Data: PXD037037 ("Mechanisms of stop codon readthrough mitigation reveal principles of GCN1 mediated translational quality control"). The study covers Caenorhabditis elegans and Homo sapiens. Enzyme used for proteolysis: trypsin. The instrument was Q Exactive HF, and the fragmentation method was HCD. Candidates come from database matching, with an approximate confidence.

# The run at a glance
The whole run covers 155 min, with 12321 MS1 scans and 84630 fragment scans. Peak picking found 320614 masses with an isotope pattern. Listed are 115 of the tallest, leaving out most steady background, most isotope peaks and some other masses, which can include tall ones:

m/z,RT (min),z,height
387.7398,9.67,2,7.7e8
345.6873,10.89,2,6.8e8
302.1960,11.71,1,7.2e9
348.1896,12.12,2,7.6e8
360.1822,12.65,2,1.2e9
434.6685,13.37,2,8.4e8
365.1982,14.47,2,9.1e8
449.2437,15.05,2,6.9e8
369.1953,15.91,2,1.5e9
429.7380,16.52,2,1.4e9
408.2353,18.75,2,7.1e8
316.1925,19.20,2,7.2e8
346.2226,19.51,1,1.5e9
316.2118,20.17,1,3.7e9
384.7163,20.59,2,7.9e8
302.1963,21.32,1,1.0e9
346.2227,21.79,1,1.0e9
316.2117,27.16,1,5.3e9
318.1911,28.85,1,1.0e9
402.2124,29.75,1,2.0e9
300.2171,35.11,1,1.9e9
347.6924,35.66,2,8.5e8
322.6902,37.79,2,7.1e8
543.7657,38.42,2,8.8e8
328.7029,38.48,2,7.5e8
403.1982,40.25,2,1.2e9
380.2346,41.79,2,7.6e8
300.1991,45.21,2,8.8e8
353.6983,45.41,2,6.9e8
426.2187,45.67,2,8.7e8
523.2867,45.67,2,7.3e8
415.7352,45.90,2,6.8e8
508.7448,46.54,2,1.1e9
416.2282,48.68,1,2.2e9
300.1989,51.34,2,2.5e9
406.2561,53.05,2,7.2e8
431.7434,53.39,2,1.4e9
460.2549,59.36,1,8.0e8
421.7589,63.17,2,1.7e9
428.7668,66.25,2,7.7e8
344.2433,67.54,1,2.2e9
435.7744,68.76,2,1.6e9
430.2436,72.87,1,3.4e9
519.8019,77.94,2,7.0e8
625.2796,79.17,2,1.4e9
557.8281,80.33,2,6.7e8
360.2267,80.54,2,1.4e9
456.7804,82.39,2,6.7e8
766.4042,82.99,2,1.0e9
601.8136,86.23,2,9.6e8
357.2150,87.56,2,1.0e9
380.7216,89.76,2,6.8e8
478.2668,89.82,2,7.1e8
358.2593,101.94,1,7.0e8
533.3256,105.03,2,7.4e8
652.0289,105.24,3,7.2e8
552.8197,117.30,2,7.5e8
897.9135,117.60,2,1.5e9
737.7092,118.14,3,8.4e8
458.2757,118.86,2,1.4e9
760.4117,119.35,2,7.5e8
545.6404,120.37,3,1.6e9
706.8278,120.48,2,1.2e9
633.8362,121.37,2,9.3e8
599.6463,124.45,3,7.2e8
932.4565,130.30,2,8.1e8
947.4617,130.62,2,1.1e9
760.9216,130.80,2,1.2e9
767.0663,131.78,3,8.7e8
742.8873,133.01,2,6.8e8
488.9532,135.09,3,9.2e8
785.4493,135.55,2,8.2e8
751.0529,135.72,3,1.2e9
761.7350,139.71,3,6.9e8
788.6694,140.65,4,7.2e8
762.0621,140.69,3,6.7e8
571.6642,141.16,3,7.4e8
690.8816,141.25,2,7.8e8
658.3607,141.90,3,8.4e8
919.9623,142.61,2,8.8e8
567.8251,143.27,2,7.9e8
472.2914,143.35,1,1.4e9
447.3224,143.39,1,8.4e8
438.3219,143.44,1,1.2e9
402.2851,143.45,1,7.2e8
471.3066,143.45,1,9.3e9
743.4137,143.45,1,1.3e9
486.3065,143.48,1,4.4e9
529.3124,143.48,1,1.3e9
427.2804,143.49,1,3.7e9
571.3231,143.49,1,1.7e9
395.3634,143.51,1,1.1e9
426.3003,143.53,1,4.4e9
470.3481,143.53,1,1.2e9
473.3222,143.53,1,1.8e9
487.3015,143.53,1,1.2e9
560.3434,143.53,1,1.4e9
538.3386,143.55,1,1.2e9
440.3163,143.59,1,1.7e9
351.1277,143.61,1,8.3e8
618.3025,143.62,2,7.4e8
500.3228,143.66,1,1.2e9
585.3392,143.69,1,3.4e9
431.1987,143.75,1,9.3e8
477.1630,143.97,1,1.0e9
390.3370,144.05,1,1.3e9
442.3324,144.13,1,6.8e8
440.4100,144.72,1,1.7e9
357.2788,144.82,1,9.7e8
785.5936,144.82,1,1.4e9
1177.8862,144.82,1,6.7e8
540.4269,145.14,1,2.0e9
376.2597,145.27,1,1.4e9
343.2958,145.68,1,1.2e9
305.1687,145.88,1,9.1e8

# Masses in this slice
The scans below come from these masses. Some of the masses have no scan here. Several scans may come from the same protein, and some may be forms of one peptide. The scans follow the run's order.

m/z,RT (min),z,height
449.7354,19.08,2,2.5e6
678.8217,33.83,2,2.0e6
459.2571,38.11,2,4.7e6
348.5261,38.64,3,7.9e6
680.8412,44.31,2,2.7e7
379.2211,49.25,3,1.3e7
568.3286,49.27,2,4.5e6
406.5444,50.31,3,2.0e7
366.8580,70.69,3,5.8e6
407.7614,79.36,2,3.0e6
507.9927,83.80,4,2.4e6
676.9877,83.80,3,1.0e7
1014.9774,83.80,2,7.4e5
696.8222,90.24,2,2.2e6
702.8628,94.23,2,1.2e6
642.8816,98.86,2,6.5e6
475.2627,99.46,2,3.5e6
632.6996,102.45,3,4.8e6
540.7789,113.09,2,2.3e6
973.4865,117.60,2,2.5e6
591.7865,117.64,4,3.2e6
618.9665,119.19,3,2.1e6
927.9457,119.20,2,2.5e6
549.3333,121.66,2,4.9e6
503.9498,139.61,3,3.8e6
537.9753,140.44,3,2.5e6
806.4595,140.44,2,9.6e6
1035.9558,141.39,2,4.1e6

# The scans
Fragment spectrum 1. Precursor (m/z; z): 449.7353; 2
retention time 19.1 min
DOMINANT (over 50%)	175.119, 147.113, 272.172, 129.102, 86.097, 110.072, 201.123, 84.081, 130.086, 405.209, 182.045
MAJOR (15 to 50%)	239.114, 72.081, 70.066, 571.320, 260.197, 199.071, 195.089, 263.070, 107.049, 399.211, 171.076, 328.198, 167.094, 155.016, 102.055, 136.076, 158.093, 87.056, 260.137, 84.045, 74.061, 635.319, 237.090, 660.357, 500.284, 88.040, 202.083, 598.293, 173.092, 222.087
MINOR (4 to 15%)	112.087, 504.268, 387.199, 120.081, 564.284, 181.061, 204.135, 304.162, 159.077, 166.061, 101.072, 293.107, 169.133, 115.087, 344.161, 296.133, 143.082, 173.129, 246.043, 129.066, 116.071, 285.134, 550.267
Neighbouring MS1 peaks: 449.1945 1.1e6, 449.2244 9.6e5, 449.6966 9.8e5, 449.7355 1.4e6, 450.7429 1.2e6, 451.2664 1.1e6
Hits:
1. SVAHEDIK (confidence 60%)
2. THIDPSTK (confidence 15%)
Explained peaks, assuming the first:
immonium V 72.081
immonium E-H2O 84.045
immonium K-NH3 84.081
immonium L/I 86.097
immonium D 88.040
immonium E 102.055
immonium H 110.072
y1-H2O 129.102
y1-NH3 130.086
y1 147.113
y2 260.197
y4 504.268

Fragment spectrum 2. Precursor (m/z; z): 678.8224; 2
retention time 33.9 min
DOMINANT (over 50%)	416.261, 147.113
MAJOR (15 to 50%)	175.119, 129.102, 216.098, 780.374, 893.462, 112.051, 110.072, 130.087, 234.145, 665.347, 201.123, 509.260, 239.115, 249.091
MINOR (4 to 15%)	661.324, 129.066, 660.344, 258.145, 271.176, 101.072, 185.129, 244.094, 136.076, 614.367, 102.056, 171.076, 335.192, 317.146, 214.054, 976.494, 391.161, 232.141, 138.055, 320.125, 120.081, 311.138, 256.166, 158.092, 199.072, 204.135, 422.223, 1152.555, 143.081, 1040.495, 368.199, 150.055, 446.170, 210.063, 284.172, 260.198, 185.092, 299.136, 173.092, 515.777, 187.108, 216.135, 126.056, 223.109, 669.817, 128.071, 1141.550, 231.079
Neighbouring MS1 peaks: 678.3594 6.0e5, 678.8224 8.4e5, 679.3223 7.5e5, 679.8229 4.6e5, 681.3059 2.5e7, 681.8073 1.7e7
Hits:
1. TNTM[Oxidation]IDGVSSTSK (confidence 99%)
Explained peaks:
y1-H2O 129.102
y1-NH3 130.087
y1 147.113
b2-NH3 199.072
b2 216.098
y2-H2O 216.135
y2 234.145
b3-H2O 299.136
b3 317.146
y3 335.192
y4 422.223
b4-H2O 446.170
y5 509.260
y7 665.347
prec-H2O++ 669.817
y8 780.374
y9 893.462
y10-CH4SO 976.494
y10 1040.495
y11 1141.550

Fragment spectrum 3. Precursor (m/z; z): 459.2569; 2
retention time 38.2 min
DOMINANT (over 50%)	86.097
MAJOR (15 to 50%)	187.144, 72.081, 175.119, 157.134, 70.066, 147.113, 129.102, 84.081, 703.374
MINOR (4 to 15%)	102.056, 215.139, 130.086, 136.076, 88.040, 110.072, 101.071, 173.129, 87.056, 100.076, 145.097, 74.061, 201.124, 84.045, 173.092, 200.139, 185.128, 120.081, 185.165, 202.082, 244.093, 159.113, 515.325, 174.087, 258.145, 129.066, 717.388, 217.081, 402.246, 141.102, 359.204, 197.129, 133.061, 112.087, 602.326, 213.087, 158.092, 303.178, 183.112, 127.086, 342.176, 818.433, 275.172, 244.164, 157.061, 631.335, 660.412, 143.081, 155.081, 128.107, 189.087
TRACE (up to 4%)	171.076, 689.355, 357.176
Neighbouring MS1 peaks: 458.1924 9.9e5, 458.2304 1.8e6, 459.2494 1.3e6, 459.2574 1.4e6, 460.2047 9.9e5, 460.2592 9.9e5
Hits:
1. VTNSDIIR (confidence 90%)
Explained peaks:
immonium V 72.081
immonium T 74.061
immonium L/I 86.097
immonium N 87.056
immonium D 88.040
immonium R-NH3 112.087
y1-NH3 158.092
a2 173.129
y1 175.119
b2-H2O 183.112
b2 201.124
y6++ 359.204
y6 717.388
y7 818.433

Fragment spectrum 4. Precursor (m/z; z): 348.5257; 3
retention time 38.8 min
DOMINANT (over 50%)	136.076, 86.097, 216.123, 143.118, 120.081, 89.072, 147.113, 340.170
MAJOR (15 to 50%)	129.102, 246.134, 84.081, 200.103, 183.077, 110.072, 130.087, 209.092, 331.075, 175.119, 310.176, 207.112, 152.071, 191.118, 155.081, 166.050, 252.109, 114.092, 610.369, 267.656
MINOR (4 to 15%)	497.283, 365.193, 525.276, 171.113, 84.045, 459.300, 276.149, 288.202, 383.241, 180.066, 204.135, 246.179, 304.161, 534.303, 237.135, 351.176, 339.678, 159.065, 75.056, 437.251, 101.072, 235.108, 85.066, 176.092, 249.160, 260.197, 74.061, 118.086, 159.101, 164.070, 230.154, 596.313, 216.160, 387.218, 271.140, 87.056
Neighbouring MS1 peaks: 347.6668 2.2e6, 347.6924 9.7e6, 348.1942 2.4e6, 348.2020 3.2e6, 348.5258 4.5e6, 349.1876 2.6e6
Hits: no confident match

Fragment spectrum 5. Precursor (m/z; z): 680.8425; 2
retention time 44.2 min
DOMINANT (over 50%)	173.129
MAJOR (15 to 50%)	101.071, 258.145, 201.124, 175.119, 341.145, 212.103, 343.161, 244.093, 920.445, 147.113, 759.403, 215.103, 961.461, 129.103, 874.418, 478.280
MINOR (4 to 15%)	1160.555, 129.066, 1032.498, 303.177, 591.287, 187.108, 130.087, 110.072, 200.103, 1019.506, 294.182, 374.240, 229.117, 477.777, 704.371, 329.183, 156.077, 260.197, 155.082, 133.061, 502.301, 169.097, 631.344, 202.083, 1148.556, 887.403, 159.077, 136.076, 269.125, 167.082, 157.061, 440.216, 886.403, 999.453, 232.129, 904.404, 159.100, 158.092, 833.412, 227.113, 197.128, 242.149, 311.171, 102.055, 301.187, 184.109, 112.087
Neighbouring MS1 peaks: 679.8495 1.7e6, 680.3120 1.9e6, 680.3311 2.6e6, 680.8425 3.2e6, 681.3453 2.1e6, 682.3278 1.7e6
Hits:
1. SIGAASDGAEQNLK (confidence 99%)
Explained peaks:
immonium Q 101.071
immonium E 102.055
y1-H2O 129.103
y1-NH3 130.087
y1 147.113
a2 173.129
internal GAA 200.103
b2 201.124
internal IGA 242.149
internal DGA 244.093
b3 258.145
y2 260.197
a4 301.187
b4-H2O 311.171
b4 329.183
y3 374.240
y4 502.301
y5 631.344
y7 759.403
y8 874.418
y9 961.461
y10 1032.498
y12 1160.555

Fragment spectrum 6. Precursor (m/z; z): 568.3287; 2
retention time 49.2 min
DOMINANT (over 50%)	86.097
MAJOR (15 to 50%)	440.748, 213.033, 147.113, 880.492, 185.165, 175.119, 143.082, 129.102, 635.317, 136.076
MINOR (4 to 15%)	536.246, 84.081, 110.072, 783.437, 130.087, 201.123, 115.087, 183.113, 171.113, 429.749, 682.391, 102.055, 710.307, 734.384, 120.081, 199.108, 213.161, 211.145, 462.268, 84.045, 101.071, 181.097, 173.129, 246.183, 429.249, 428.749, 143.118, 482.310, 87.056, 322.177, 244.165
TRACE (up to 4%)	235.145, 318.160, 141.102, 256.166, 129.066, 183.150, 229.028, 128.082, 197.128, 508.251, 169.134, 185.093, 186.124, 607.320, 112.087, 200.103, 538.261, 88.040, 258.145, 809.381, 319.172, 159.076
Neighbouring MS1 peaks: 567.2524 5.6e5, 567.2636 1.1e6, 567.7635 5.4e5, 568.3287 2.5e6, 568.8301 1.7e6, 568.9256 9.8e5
Hits:
1. AALPTAEHVVK (confidence 99%)
Explained peaks:
immonium E-H2O 84.045
immonium K-NH3 84.081
immonium L/I 86.097
immonium E 102.055
immonium H 110.072
a2 115.087
y1-H2O 129.102
y1-NH3 130.087
b2 143.082
y1 147.113
internal PT-CO 171.113
internal PT-H2O 181.097
internal LP-CO 183.150
internal PT 199.108
internal LP 211.145
y2 246.183
b3 256.166
y8++ 440.748
y4 482.310
internal PTAEH 536.246
internal PTAEHV 635.317
y6 682.391
y7 783.437
y8 880.492

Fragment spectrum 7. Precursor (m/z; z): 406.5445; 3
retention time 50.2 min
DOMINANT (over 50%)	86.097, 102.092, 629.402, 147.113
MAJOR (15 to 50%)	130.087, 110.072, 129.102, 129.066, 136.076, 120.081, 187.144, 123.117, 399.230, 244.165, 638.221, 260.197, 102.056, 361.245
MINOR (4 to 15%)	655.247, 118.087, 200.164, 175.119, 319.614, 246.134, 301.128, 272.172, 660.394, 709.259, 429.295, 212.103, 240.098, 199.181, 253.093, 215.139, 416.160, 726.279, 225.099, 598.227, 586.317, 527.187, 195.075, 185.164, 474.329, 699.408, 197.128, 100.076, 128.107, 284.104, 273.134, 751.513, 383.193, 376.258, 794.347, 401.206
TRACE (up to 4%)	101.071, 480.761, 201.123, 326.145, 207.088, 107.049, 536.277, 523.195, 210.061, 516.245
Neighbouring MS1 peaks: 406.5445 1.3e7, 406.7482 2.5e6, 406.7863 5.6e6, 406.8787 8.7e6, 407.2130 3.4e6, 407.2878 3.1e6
Hits:
1. EQYHDALTIK (confidence 99%)
Explained peaks:
immonium L/I 86.097
immonium Q 101.071
a1 102.056
immonium H 110.072
y1-H2O 129.102
y1-NH3 130.087
immonium Y 136.076
y1 147.113
b2-H2O 240.098
y2 260.197
y3 361.245
y7++ 399.230
internal DALT 401.206
y4 474.329
y8++ 480.761
y9-NH3++ 536.277
b5-H2O 655.247
y6 660.394
b6-H2O 726.279

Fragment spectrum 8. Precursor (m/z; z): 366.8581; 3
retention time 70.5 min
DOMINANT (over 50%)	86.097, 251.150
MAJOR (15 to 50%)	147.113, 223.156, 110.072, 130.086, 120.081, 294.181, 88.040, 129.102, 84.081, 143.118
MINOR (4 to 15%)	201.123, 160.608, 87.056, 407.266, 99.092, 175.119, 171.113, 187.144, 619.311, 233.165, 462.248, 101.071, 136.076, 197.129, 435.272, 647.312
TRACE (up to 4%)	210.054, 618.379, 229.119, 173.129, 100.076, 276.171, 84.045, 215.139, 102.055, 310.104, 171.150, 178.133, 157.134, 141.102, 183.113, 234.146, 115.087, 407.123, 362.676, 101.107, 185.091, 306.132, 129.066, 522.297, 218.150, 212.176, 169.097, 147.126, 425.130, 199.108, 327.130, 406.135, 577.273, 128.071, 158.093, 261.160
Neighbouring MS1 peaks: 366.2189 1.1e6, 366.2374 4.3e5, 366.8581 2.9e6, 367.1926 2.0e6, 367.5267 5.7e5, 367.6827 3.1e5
Hits:
1. HLPNDDLFK (confidence 99%)
Explained peaks:
immonium K-NH3 84.081
immonium L/I 86.097
immonium N 87.056
immonium D 88.040
immonium K 101.107
immonium H 110.072
immonium F 120.081
y1-H2O 129.102
y1-NH3 130.086
y1 147.113
internal DL-CO 201.123
a2 223.156
internal DL 229.119
internal LF-CO 233.165
b2 251.150
internal LF 261.160
y2-H2O 276.171
y2 294.181
internal PND 327.130
y3 407.266
b4 462.248
y4 522.297
b5 577.273
y5-H2O 619.311

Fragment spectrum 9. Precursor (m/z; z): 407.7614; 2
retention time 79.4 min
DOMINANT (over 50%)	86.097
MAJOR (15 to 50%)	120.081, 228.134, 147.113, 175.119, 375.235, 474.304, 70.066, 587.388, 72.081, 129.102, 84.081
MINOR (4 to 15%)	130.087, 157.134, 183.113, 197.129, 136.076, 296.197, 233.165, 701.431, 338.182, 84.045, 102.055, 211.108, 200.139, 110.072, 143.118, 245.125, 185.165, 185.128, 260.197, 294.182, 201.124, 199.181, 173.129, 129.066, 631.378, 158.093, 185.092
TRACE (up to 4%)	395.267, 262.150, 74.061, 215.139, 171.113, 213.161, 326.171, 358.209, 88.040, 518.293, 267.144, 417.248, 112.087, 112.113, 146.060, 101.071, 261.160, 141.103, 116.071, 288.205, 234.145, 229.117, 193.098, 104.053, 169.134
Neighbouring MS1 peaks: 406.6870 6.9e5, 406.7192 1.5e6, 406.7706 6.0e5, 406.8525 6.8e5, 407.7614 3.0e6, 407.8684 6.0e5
Hits:
1. LNIVLSR (confidence 50%)
2. INLVLSR (confidence 50%)
Explained peaks, assuming the first:
immonium V 72.081
immonium L/I 86.097
immonium R-NH3 112.087
y1-NH3 158.093
internal LS-CO 173.129
y1 175.119
internal LS-H2O 183.113
internal IV-CO 185.165
a2 200.139
internal LS 201.124
b2-NH3 211.108
internal IV 213.161
b2 228.134
y2-NH3 245.125
y2 262.150
y3-NH3 358.209
y3 375.235
y4 474.304
y5 587.388
y6 701.431

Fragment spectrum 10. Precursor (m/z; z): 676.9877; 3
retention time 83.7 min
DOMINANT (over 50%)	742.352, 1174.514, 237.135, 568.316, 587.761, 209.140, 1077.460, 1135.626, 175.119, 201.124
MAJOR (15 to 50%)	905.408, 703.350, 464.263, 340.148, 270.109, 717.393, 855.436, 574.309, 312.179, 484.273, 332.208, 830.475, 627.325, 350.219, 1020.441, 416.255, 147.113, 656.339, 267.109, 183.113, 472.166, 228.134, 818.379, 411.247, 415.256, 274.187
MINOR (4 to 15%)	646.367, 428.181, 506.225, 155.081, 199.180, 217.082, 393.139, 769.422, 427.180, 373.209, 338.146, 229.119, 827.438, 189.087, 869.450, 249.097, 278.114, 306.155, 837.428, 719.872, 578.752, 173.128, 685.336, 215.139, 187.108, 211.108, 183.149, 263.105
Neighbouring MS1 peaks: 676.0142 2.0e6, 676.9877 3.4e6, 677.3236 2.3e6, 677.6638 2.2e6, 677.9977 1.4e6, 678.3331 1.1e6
Hits:
1. HVINYDLPGDSDEYVHR (confidence 99%)
Explained peaks:
internal PG 155.081
y1 175.119
internal DL-CO 201.124
a2 209.140
internal IN 228.134
internal DL 229.119
b2 237.135
internal PGD 270.109
internal NY 278.114
y2 312.179
b3-H2O 332.208
b3 350.219
internal NYD 393.139
y3 411.247
b4 464.263
internal PGDSD 472.166
internal INYD 506.225
y4 574.309
y10-H2O++ 578.752
y10++ 587.761
b5 627.325
y5-H2O 685.336
y5 703.350
b6 742.352
y6 818.379
a7 827.438
b7-H2O 837.428
b7 855.436
y7 905.408
y8 1020.441
y9 1077.460
y10 1174.514

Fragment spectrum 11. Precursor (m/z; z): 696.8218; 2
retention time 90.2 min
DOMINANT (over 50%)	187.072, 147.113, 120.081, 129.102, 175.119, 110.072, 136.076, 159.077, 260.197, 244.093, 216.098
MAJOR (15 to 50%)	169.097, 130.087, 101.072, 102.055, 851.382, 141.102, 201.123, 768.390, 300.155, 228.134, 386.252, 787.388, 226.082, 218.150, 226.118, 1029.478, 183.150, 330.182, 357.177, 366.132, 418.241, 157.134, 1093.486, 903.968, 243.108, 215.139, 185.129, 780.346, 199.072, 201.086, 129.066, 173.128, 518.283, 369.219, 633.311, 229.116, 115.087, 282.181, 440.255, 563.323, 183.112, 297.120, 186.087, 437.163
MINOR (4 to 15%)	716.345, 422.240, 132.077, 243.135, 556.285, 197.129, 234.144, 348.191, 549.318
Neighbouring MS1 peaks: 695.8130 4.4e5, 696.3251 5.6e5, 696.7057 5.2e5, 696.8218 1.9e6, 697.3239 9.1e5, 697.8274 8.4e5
Hits:
1. DALNQAM[Oxidation]DEEIK (confidence 99%)
Explained peaks:
immonium Q 101.072
immonium E 102.055
y1-H2O 129.102
y1-NH3 130.087
y1 147.113
a2 159.077
b2 187.072
y2 260.197
b3 300.155
y4 518.283
y5 633.311
y6-CH4SO 716.345
y6 780.346
y7-CH4SO 787.388
y7 851.382
y9 1093.486

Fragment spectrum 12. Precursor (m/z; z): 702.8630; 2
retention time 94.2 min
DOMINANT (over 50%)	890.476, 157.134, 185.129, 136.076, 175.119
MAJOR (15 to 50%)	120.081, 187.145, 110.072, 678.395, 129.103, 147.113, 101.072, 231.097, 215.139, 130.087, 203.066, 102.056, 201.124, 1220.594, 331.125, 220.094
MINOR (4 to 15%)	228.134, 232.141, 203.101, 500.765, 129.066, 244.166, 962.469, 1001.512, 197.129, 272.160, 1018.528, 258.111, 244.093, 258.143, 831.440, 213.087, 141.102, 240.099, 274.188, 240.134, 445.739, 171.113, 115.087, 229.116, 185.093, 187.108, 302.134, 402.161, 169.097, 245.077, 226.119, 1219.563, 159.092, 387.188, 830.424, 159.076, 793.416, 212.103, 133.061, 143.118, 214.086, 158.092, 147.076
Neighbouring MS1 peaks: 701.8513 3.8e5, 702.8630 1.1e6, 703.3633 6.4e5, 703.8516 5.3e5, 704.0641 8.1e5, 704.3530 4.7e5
Hits:
1. ALSDQPDGSFIVR (confidence 99%)
Explained peaks:
immonium Q 101.072
immonium F 120.081
a2 157.134
y1-NH3 158.092
y1 175.119
internal PD-CO 185.093
b2 185.129
internal LS 201.124
internal SD 203.066
internal PD 213.087
internal QP 226.119
internal DQ 244.093
a3 244.166
b3 272.160
y2 274.188
internal SDQ 331.125
b4 387.188
y8++ 445.739
y9-H2O++ 500.765
y6 678.395
y7 793.416
y8 890.476
y9-NH3 1001.512
y9 1018.528
y11 1220.594

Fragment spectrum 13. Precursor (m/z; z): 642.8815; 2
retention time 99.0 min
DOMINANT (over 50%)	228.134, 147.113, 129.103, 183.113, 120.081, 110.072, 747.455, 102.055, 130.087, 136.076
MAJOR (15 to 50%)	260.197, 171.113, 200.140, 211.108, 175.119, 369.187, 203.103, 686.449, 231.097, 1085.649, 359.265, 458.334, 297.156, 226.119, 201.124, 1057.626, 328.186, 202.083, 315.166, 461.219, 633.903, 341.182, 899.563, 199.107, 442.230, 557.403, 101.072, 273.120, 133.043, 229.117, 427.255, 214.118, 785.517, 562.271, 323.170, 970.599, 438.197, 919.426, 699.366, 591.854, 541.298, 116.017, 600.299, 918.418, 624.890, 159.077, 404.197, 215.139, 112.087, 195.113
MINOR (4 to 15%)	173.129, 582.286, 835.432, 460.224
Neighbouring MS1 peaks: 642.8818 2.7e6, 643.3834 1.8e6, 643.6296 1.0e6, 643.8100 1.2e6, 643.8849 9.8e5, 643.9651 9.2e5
Hits:
1. LNSANVEVVVIK (confidence 99%)
Explained peaks:
immonium E 102.055
y1-H2O 129.103
y1-NH3 130.087
y1 147.113
a2 200.140
b2-NH3 211.108
b2 228.134
y2 260.197
internal NSA 273.120
b3-H2O 297.156
b3 315.166
internal VEV 328.186
y3 359.265
internal VEVV 427.255
internal NVEV 442.230
y4 458.334
y5 557.403
b6-NH3 582.286
y6 686.449
y7 785.517
y8 899.563
y9 970.599
y10 1057.626

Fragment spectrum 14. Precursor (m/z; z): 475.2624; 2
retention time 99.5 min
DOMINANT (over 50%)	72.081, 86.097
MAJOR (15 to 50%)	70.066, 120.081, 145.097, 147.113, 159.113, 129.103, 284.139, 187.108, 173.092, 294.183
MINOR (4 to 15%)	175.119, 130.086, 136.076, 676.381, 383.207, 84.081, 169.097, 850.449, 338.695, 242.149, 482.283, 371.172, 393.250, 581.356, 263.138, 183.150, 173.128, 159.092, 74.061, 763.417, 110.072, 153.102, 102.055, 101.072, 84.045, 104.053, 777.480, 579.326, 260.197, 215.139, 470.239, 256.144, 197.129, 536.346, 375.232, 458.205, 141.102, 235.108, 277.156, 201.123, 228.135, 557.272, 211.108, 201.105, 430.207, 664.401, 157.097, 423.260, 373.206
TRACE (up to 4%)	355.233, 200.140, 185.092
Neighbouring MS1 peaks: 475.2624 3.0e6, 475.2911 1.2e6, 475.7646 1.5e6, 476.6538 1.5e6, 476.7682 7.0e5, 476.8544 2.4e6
Hits:
1. VSSPWVFK (confidence 99%)
Explained peaks:
immonium P 70.066
immonium V 72.081
immonium K-NH3 84.081
immonium F 120.081
y1-H2O 129.103
y1-NH3 130.086
y1 147.113
internal SP-CO 157.097
immonium W 159.092
a2 159.113
b2-H2O 169.097
internal SP 185.092
b2 187.108
internal PW-CO 256.144
y2-NH3 277.156
internal PW 284.139
y2 294.183
y5++ 338.695
internal SPW 371.172
y6-H2O++ 373.206
internal PWV 383.207
y3 393.250
internal SSPW 458.205
internal SPWV 470.239
b5 557.272
y4 579.326
y5 676.381
y6 763.417
y7 850.449

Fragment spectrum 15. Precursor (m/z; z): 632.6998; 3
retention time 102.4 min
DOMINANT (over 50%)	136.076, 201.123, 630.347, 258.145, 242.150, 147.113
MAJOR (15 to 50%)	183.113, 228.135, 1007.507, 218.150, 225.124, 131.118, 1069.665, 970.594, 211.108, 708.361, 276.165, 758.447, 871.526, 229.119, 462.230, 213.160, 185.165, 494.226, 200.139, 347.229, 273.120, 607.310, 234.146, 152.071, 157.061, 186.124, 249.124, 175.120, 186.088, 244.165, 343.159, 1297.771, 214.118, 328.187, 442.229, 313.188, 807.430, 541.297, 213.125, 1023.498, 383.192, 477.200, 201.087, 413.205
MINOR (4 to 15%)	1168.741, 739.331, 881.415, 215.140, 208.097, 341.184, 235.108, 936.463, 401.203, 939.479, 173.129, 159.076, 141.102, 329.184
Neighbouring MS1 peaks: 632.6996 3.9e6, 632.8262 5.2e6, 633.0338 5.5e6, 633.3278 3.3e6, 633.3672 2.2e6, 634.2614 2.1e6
Against scan 13, this peptide measures about 611.33 Da heavier. The peaks in common include scan 13's b2 and y1. Moved by the same mass: scan 13's y2 to 871.526 (y8 here), y3 to 970.594 (y9 here), y4 to 1069.665 (y10 here), y5 to 1168.741 (y11 here), y6 to 1297.771 (y12 here).
Hits:
1. LNSANVEVVVIKPTVDAK (confidence 99%)
Explained peaks:
y1 147.113
a2 200.139
y2-NH3 201.123
b2-NH3 211.108
y2 218.150
b2 228.135
y5-H2O++ 258.145
internal NSA 273.120
internal VEV 328.187
internal NVE 343.159
internal PTVD 413.205
internal NVEV 442.229
y6 630.347
y7 758.447
y8 871.526
y9 970.594
y10 1069.665
y11 1168.741
y12 1297.771

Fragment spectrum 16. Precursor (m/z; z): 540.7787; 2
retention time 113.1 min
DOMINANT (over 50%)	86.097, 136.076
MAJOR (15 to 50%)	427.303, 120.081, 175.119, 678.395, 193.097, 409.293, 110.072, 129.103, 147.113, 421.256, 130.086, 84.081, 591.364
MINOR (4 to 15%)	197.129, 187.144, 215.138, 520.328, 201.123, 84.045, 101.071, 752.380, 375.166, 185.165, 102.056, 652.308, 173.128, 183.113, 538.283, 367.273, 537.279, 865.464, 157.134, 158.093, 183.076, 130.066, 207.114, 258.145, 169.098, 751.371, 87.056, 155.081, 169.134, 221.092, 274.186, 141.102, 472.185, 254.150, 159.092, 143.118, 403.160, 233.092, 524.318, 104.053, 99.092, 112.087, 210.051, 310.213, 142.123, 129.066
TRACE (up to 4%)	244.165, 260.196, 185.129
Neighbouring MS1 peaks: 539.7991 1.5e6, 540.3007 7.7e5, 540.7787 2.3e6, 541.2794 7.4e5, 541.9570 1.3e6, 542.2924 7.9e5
Hits:
1. [Gln->pyro-Glu]-QAGYSAVFVR (confidence 99%)
Explained peaks:
a1 84.045
immonium Q 101.071
immonium R-NH3 112.087
immonium F 120.081
immonium Y 136.076
a2 155.081
y1-NH3 158.093
y1 175.119
b2 183.076
internal SAV 258.145
y2 274.186
a4 375.166
b4 403.160
y3 421.256
b5-H2O 472.185
y4 520.328
y5 591.364
y6 678.395

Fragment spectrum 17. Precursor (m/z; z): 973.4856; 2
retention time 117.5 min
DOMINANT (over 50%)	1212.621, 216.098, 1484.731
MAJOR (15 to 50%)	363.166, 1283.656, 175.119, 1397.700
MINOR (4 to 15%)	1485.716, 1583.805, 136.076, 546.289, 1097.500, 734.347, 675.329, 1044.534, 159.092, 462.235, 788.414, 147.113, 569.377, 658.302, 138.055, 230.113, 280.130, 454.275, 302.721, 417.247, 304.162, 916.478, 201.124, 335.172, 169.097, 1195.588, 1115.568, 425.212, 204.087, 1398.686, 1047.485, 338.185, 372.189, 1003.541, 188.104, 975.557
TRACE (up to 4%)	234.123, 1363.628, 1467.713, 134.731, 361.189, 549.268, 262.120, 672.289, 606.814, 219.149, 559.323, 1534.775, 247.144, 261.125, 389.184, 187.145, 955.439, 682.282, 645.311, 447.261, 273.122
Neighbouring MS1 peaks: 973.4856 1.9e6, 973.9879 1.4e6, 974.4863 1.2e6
Hits:
1. TNFVSNAPAQQLEEIER (confidence 99%)
Explained peaks:
internal AP 169.097
y1 175.119
a2 188.104
b2 216.098
internal FV-CO 219.149
internal NF-CO 234.123
internal FV 247.144
internal NF 262.120
internal SNA 273.122
y2 304.162
a3 335.172
internal NFV 361.189
b3 363.166
internal VSNA 372.189
y3 417.247
internal PAQQ 425.212
b4 462.235
y4 546.289
b5 549.268
y10++ 606.814
y5-NH3 658.302
y5 675.329
b7 734.347
y6 788.414
y7 916.478
y8 1044.534
y9 1115.568
y10-NH3 1195.588
y10 1212.621
y11 1283.656
y12 1397.700
y13-NH3 1467.713
y13 1484.731
y14 1583.805

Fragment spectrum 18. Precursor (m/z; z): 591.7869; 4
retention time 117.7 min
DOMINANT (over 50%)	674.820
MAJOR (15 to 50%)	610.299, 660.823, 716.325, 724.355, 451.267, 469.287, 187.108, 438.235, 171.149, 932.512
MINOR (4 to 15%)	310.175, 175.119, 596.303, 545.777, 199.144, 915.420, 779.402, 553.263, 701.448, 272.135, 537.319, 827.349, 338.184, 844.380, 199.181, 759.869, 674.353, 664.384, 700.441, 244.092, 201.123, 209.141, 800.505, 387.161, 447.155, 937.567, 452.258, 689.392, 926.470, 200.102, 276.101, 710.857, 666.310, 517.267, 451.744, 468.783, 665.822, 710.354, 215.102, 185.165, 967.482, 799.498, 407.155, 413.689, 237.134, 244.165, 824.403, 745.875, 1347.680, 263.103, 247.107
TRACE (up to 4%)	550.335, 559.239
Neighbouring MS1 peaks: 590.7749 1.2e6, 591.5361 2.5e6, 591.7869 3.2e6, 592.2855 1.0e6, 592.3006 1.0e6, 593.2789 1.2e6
Hits:
1. RDDRVFLMGEEVAQYDGAYK via the M+2 peak (confidence 99%)
Explained peaks:
internal AQ 200.102
internal DGA 244.092
b2 272.135
y2 310.175
b3 387.161
internal QYD 407.155
y7-H2O++ 413.689
y4 438.235
internal MGEE 447.155
b7++ 451.744
b8++ 517.267
b9++ 545.777
y5 553.263
b10++ 610.299
b11-H2O++ 665.822
b11-NH3++ 666.310
b11++ 674.820
y6 716.325
b12++ 724.355
b13++ 759.869
y7-NH3 827.349
y7 844.380
y8 915.420

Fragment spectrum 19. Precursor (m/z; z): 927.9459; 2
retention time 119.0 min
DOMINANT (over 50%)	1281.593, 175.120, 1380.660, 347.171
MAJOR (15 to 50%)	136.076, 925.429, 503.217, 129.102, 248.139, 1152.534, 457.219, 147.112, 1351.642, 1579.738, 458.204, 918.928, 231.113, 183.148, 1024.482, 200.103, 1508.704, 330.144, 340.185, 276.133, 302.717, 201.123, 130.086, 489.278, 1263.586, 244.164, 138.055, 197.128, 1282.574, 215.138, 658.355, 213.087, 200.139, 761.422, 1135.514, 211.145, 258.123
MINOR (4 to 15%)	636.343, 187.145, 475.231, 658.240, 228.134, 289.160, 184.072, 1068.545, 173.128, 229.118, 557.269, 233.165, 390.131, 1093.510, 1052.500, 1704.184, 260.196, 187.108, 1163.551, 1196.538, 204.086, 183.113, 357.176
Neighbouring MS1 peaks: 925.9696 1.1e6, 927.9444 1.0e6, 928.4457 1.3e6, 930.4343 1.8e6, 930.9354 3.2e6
Hits:
1. QFAQVEQVC[Carbamidomethyl]Q[Deamidated]FTVNR (confidence 99%)
Explained peaks:
internal TV-CO 173.128
y1 175.120
internal TV-H2O 183.113
internal AQ 200.103
internal QV-CO 200.139
internal TV 201.123
internal QV 228.134
internal VE 229.118
a2 248.139
b2-H2O 258.123
b2 276.133
y2 289.160
b3-NH3 330.144
b3 347.171
internal QVE 357.176
b4-H2O 457.219
b4-NH3 458.204
b4 475.231
y4 489.278
b5-NH3 557.269
y5 636.343
prec-H2O++ 918.928
y7 925.429
y8 1024.482
y9-NH3 1135.514
y9 1152.534
y10-H2O 1263.586
y10 1281.593
y11 1380.660
y12 1508.704
y13 1579.738

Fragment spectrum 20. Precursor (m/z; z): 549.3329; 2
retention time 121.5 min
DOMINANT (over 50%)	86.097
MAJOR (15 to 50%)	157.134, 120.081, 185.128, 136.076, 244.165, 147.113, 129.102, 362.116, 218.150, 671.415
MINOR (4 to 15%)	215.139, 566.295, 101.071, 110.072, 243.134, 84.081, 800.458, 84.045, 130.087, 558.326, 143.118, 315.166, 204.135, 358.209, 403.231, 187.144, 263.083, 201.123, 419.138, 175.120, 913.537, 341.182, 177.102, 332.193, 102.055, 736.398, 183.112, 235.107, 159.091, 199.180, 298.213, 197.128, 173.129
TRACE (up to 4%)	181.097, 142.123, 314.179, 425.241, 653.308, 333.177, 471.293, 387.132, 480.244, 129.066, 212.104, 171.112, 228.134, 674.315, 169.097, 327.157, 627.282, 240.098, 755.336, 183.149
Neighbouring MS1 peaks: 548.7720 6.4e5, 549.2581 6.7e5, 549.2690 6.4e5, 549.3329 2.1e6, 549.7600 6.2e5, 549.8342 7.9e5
Hits:
1. ALLELSLNPK (confidence 99%)
Explained peaks:
immonium E-H2O 84.045
immonium K-NH3 84.081
immonium L/I 86.097
immonium E 102.055
y1-H2O 129.102
y1-NH3 130.087
y1 147.113
a2 157.134
internal LS-CO 173.129
internal LS-H2O 183.112
b2 185.128
internal LS 201.123
internal NP 212.104
internal LE-CO 215.139
internal LN 228.134
internal LE 243.134
y2 244.165
b3 298.213
internal SLN 315.166
y3-NH3 341.182
y3 358.209
y4 471.293
y5 558.326
y6 671.415
y7 800.458
y8 913.537

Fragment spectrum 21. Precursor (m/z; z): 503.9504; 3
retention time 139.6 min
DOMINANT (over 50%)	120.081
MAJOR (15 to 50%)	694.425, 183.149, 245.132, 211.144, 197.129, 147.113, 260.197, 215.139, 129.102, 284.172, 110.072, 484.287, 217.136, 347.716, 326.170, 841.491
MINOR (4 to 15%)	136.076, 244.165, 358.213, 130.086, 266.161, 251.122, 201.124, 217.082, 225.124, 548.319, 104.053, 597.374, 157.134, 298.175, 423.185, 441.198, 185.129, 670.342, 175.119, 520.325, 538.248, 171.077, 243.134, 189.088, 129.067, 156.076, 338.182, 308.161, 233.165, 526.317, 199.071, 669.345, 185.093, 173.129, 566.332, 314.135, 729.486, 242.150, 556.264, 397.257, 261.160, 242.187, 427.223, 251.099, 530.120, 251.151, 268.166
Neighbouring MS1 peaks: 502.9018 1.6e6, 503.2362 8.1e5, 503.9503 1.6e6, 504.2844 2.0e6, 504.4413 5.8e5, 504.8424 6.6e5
Hits:
1. ELTDPLFPISLHK (confidence 99%)
Explained peaks:
immonium H 110.072
immonium F 120.081
y1-H2O 129.102
y1-NH3 130.086
y1 147.113
internal IS-CO 173.129
internal PL-CO 183.149
internal TD-CO 189.088
internal TD-H2O 199.071
internal IS 201.124
internal PL 211.144
a2 215.139
internal TD 217.082
b2-H2O 225.124
internal LF-CO 233.165
b2 243.134
internal LH 251.151
internal LF 261.160
y2-H2O 266.161
y2 284.172
internal PIS 298.175
internal TDP 314.135
b3-H2O 326.170
internal SLH 338.182
y6++ 347.716
internal PLF 358.213
y3 397.257
b4-H2O 441.198
y4 484.287
y9++ 526.317
b5-H2O 538.248
internal PISLH 548.319
b5 556.264
y5 597.374
b6 669.345
y6 694.425
y7 841.491

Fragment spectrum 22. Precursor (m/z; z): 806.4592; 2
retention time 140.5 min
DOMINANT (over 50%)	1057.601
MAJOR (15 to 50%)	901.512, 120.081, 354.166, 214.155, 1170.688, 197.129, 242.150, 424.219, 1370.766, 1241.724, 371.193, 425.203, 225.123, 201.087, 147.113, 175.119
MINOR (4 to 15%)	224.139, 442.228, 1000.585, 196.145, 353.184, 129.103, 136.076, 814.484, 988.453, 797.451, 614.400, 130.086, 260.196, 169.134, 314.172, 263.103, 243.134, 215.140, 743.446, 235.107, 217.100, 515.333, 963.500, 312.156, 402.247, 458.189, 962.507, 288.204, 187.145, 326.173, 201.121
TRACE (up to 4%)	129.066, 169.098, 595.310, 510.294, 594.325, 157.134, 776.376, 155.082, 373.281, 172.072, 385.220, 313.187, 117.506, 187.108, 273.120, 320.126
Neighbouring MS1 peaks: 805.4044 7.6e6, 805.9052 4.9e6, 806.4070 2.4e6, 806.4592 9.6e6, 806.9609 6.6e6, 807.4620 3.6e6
Hits:
1. QLEAIGVSAEVINLR (confidence 99%)
Explained peaks:
internal VS-H2O 169.098
y1 175.119
internal VS 187.108
internal EA 201.087
a2 214.155
internal LE-CO 215.140
b2-H2O 224.139
b2-NH3 225.123
b2 242.150
internal LE 243.134
y2 288.204
internal LEA 314.172
b3-H2O 353.184
b3-NH3 354.166
b3 371.193
y3-NH3 385.220
y3 402.247
b4-H2O 424.219
b4-NH3 425.203
b4 442.228
y4 515.333
b6-H2O 594.325
b6-NH3 595.310
y5 614.400
y6 743.446
prec-H2O++ 797.451
y7 814.484
y8 901.512
y9 1000.585
y10 1057.601
y11 1170.688
y12 1241.724
y13 1370.766

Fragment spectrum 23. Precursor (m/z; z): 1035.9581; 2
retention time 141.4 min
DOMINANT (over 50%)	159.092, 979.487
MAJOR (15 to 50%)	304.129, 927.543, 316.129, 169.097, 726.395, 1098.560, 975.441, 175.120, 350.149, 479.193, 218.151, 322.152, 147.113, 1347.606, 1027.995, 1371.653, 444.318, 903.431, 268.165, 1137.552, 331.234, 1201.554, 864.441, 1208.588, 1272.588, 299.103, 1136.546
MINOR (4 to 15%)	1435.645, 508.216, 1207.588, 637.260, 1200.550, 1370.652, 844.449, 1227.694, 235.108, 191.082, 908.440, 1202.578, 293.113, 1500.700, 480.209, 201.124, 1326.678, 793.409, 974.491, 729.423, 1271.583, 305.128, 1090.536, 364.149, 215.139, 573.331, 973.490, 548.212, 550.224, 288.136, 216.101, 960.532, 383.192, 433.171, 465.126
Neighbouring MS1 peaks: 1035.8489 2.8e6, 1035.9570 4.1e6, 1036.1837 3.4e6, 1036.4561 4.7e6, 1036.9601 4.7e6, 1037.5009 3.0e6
Hits:
1. ASYWEYAYEDSM[Oxidation]DLLAK (confidence 99%)
Explained peaks:
y1 147.113
immonium W 159.092
y2-NH3 201.124
y2 218.151
b3-H2O 304.129
y3 331.234
internal EYA 364.149
y4 444.318
internal DSM[Oxidation]D 465.126
internal YWE 479.193
b4 508.216
b5 637.260
y7 793.409
y8 908.440
y9-CH4SO 973.490
y9-CH4SO isotope 974.491
y10-CH4SO 1136.546
y10-CH4SO isotope 1137.552
y10 1200.550
y10 isotope 1201.554
y11-CH4SO 1207.588
y11-CH4SO isotope 1208.588
y11 1271.583
y12-CH4SO 1370.652

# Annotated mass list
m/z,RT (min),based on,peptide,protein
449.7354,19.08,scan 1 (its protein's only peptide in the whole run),SVAHEDIK (uncertain),"PTPN23, if the peptide is right (rests on one peptide)"
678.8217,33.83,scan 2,TNTM[Oxidation]IDGVSSTSK,nhx-2
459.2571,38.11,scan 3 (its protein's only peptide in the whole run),VTNSDIIR,mppa-1 (rests on one peptide)
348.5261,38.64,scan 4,unlabelled,-
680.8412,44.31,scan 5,SIGAASDGAEQNLK,pas-5
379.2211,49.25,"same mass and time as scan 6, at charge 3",AALPTAEHVVK,pdhb-1
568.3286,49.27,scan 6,AALPTAEHVVK,pdhb-1
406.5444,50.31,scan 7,EQYHDALTIK,pas-5
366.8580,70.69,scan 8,HLPNDDLFK,cts-1
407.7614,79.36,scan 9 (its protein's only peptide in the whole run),LNIVLSR (I or L uncertain),dhfr-1 (or a close relative) (rests on one peptide)
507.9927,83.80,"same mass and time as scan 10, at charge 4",HVINYDLPGDSDEYVHR,vbh-1
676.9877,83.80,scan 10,HVINYDLPGDSDEYVHR,vbh-1
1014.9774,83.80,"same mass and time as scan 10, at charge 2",HVINYDLPGDSDEYVHR,vbh-1
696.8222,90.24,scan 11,DALNQAM[Oxidation]DEEIK,pdhb-1
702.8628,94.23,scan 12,ALSDQPDGSFIVR,aap-1
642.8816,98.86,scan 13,LNSANVEVVVIK,pas-5
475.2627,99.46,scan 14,VSSPWVFK,Major facilitator superfamily (MFS) profile domain-containing protein (A0A0K3AVV4)
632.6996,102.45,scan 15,LNSANVEVVVIKPTVDAK,pas-5
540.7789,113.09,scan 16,[Gln->pyro-Glu]-QAGYSAVFVR,lys-8
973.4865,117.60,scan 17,TNFVSNAPAQQLEEIER,saps-1
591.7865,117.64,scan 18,RDDRVFLMGEEVAQYDGAYK via the M+2 peak,pdhb-1
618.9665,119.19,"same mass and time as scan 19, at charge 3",QFAQVEQVC[Carbamidomethyl]Q[Deamidated]FTVNR,lys-8
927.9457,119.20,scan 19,QFAQVEQVC[Carbamidomethyl]Q[Deamidated]FTVNR,lys-8
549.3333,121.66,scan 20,ALLELSLNPK,saps-1
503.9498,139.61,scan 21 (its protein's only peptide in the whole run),ELTDPLFPISLHK,tag-325 (rests on one peptide)
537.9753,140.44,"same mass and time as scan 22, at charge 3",QLEAIGVSAEVINLR,pdhb-1
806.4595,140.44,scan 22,QLEAIGVSAEVINLR,pdhb-1
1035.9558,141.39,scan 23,ASYWEYAYEDSM[Oxidation]DLLAK,cts-1

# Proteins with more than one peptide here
- Scans 5, 7, 13 and 15: 4 peptides of Proteasome subunit alpha type-5 (pas-5, Q95008). These scans cover residues 168-191 and 209-226 of its 248 residues.
- Scans 6, 11, 18 and 22: 4 peptides of Pyruvate dehydrogenase E1 component subunit beta, mitochondrial (pdhb-1, O44451). These scans cover residues 29-60, 247-261 and 333-343 of its 352 residues.
- Scans 8 and 23: 2 peptides of Probable citrate synthase, mitochondrial (cts-1, P34575). These scans cover residues 194-210 and 369-377 of its 468 residues.
- Scans 16 and 19: 2 peptides of LYSozyme (lys-8, Q09975). These scans cover residues 75-84 and 241-255 of its 286 residues.
- Scans 17 and 20: 2 peptides of Serine/threonine-protein phosphatase 6 regulatory subunit (saps-1, B2D6K9). These scans cover residues 55-64 and 286-302 of its 778 residues.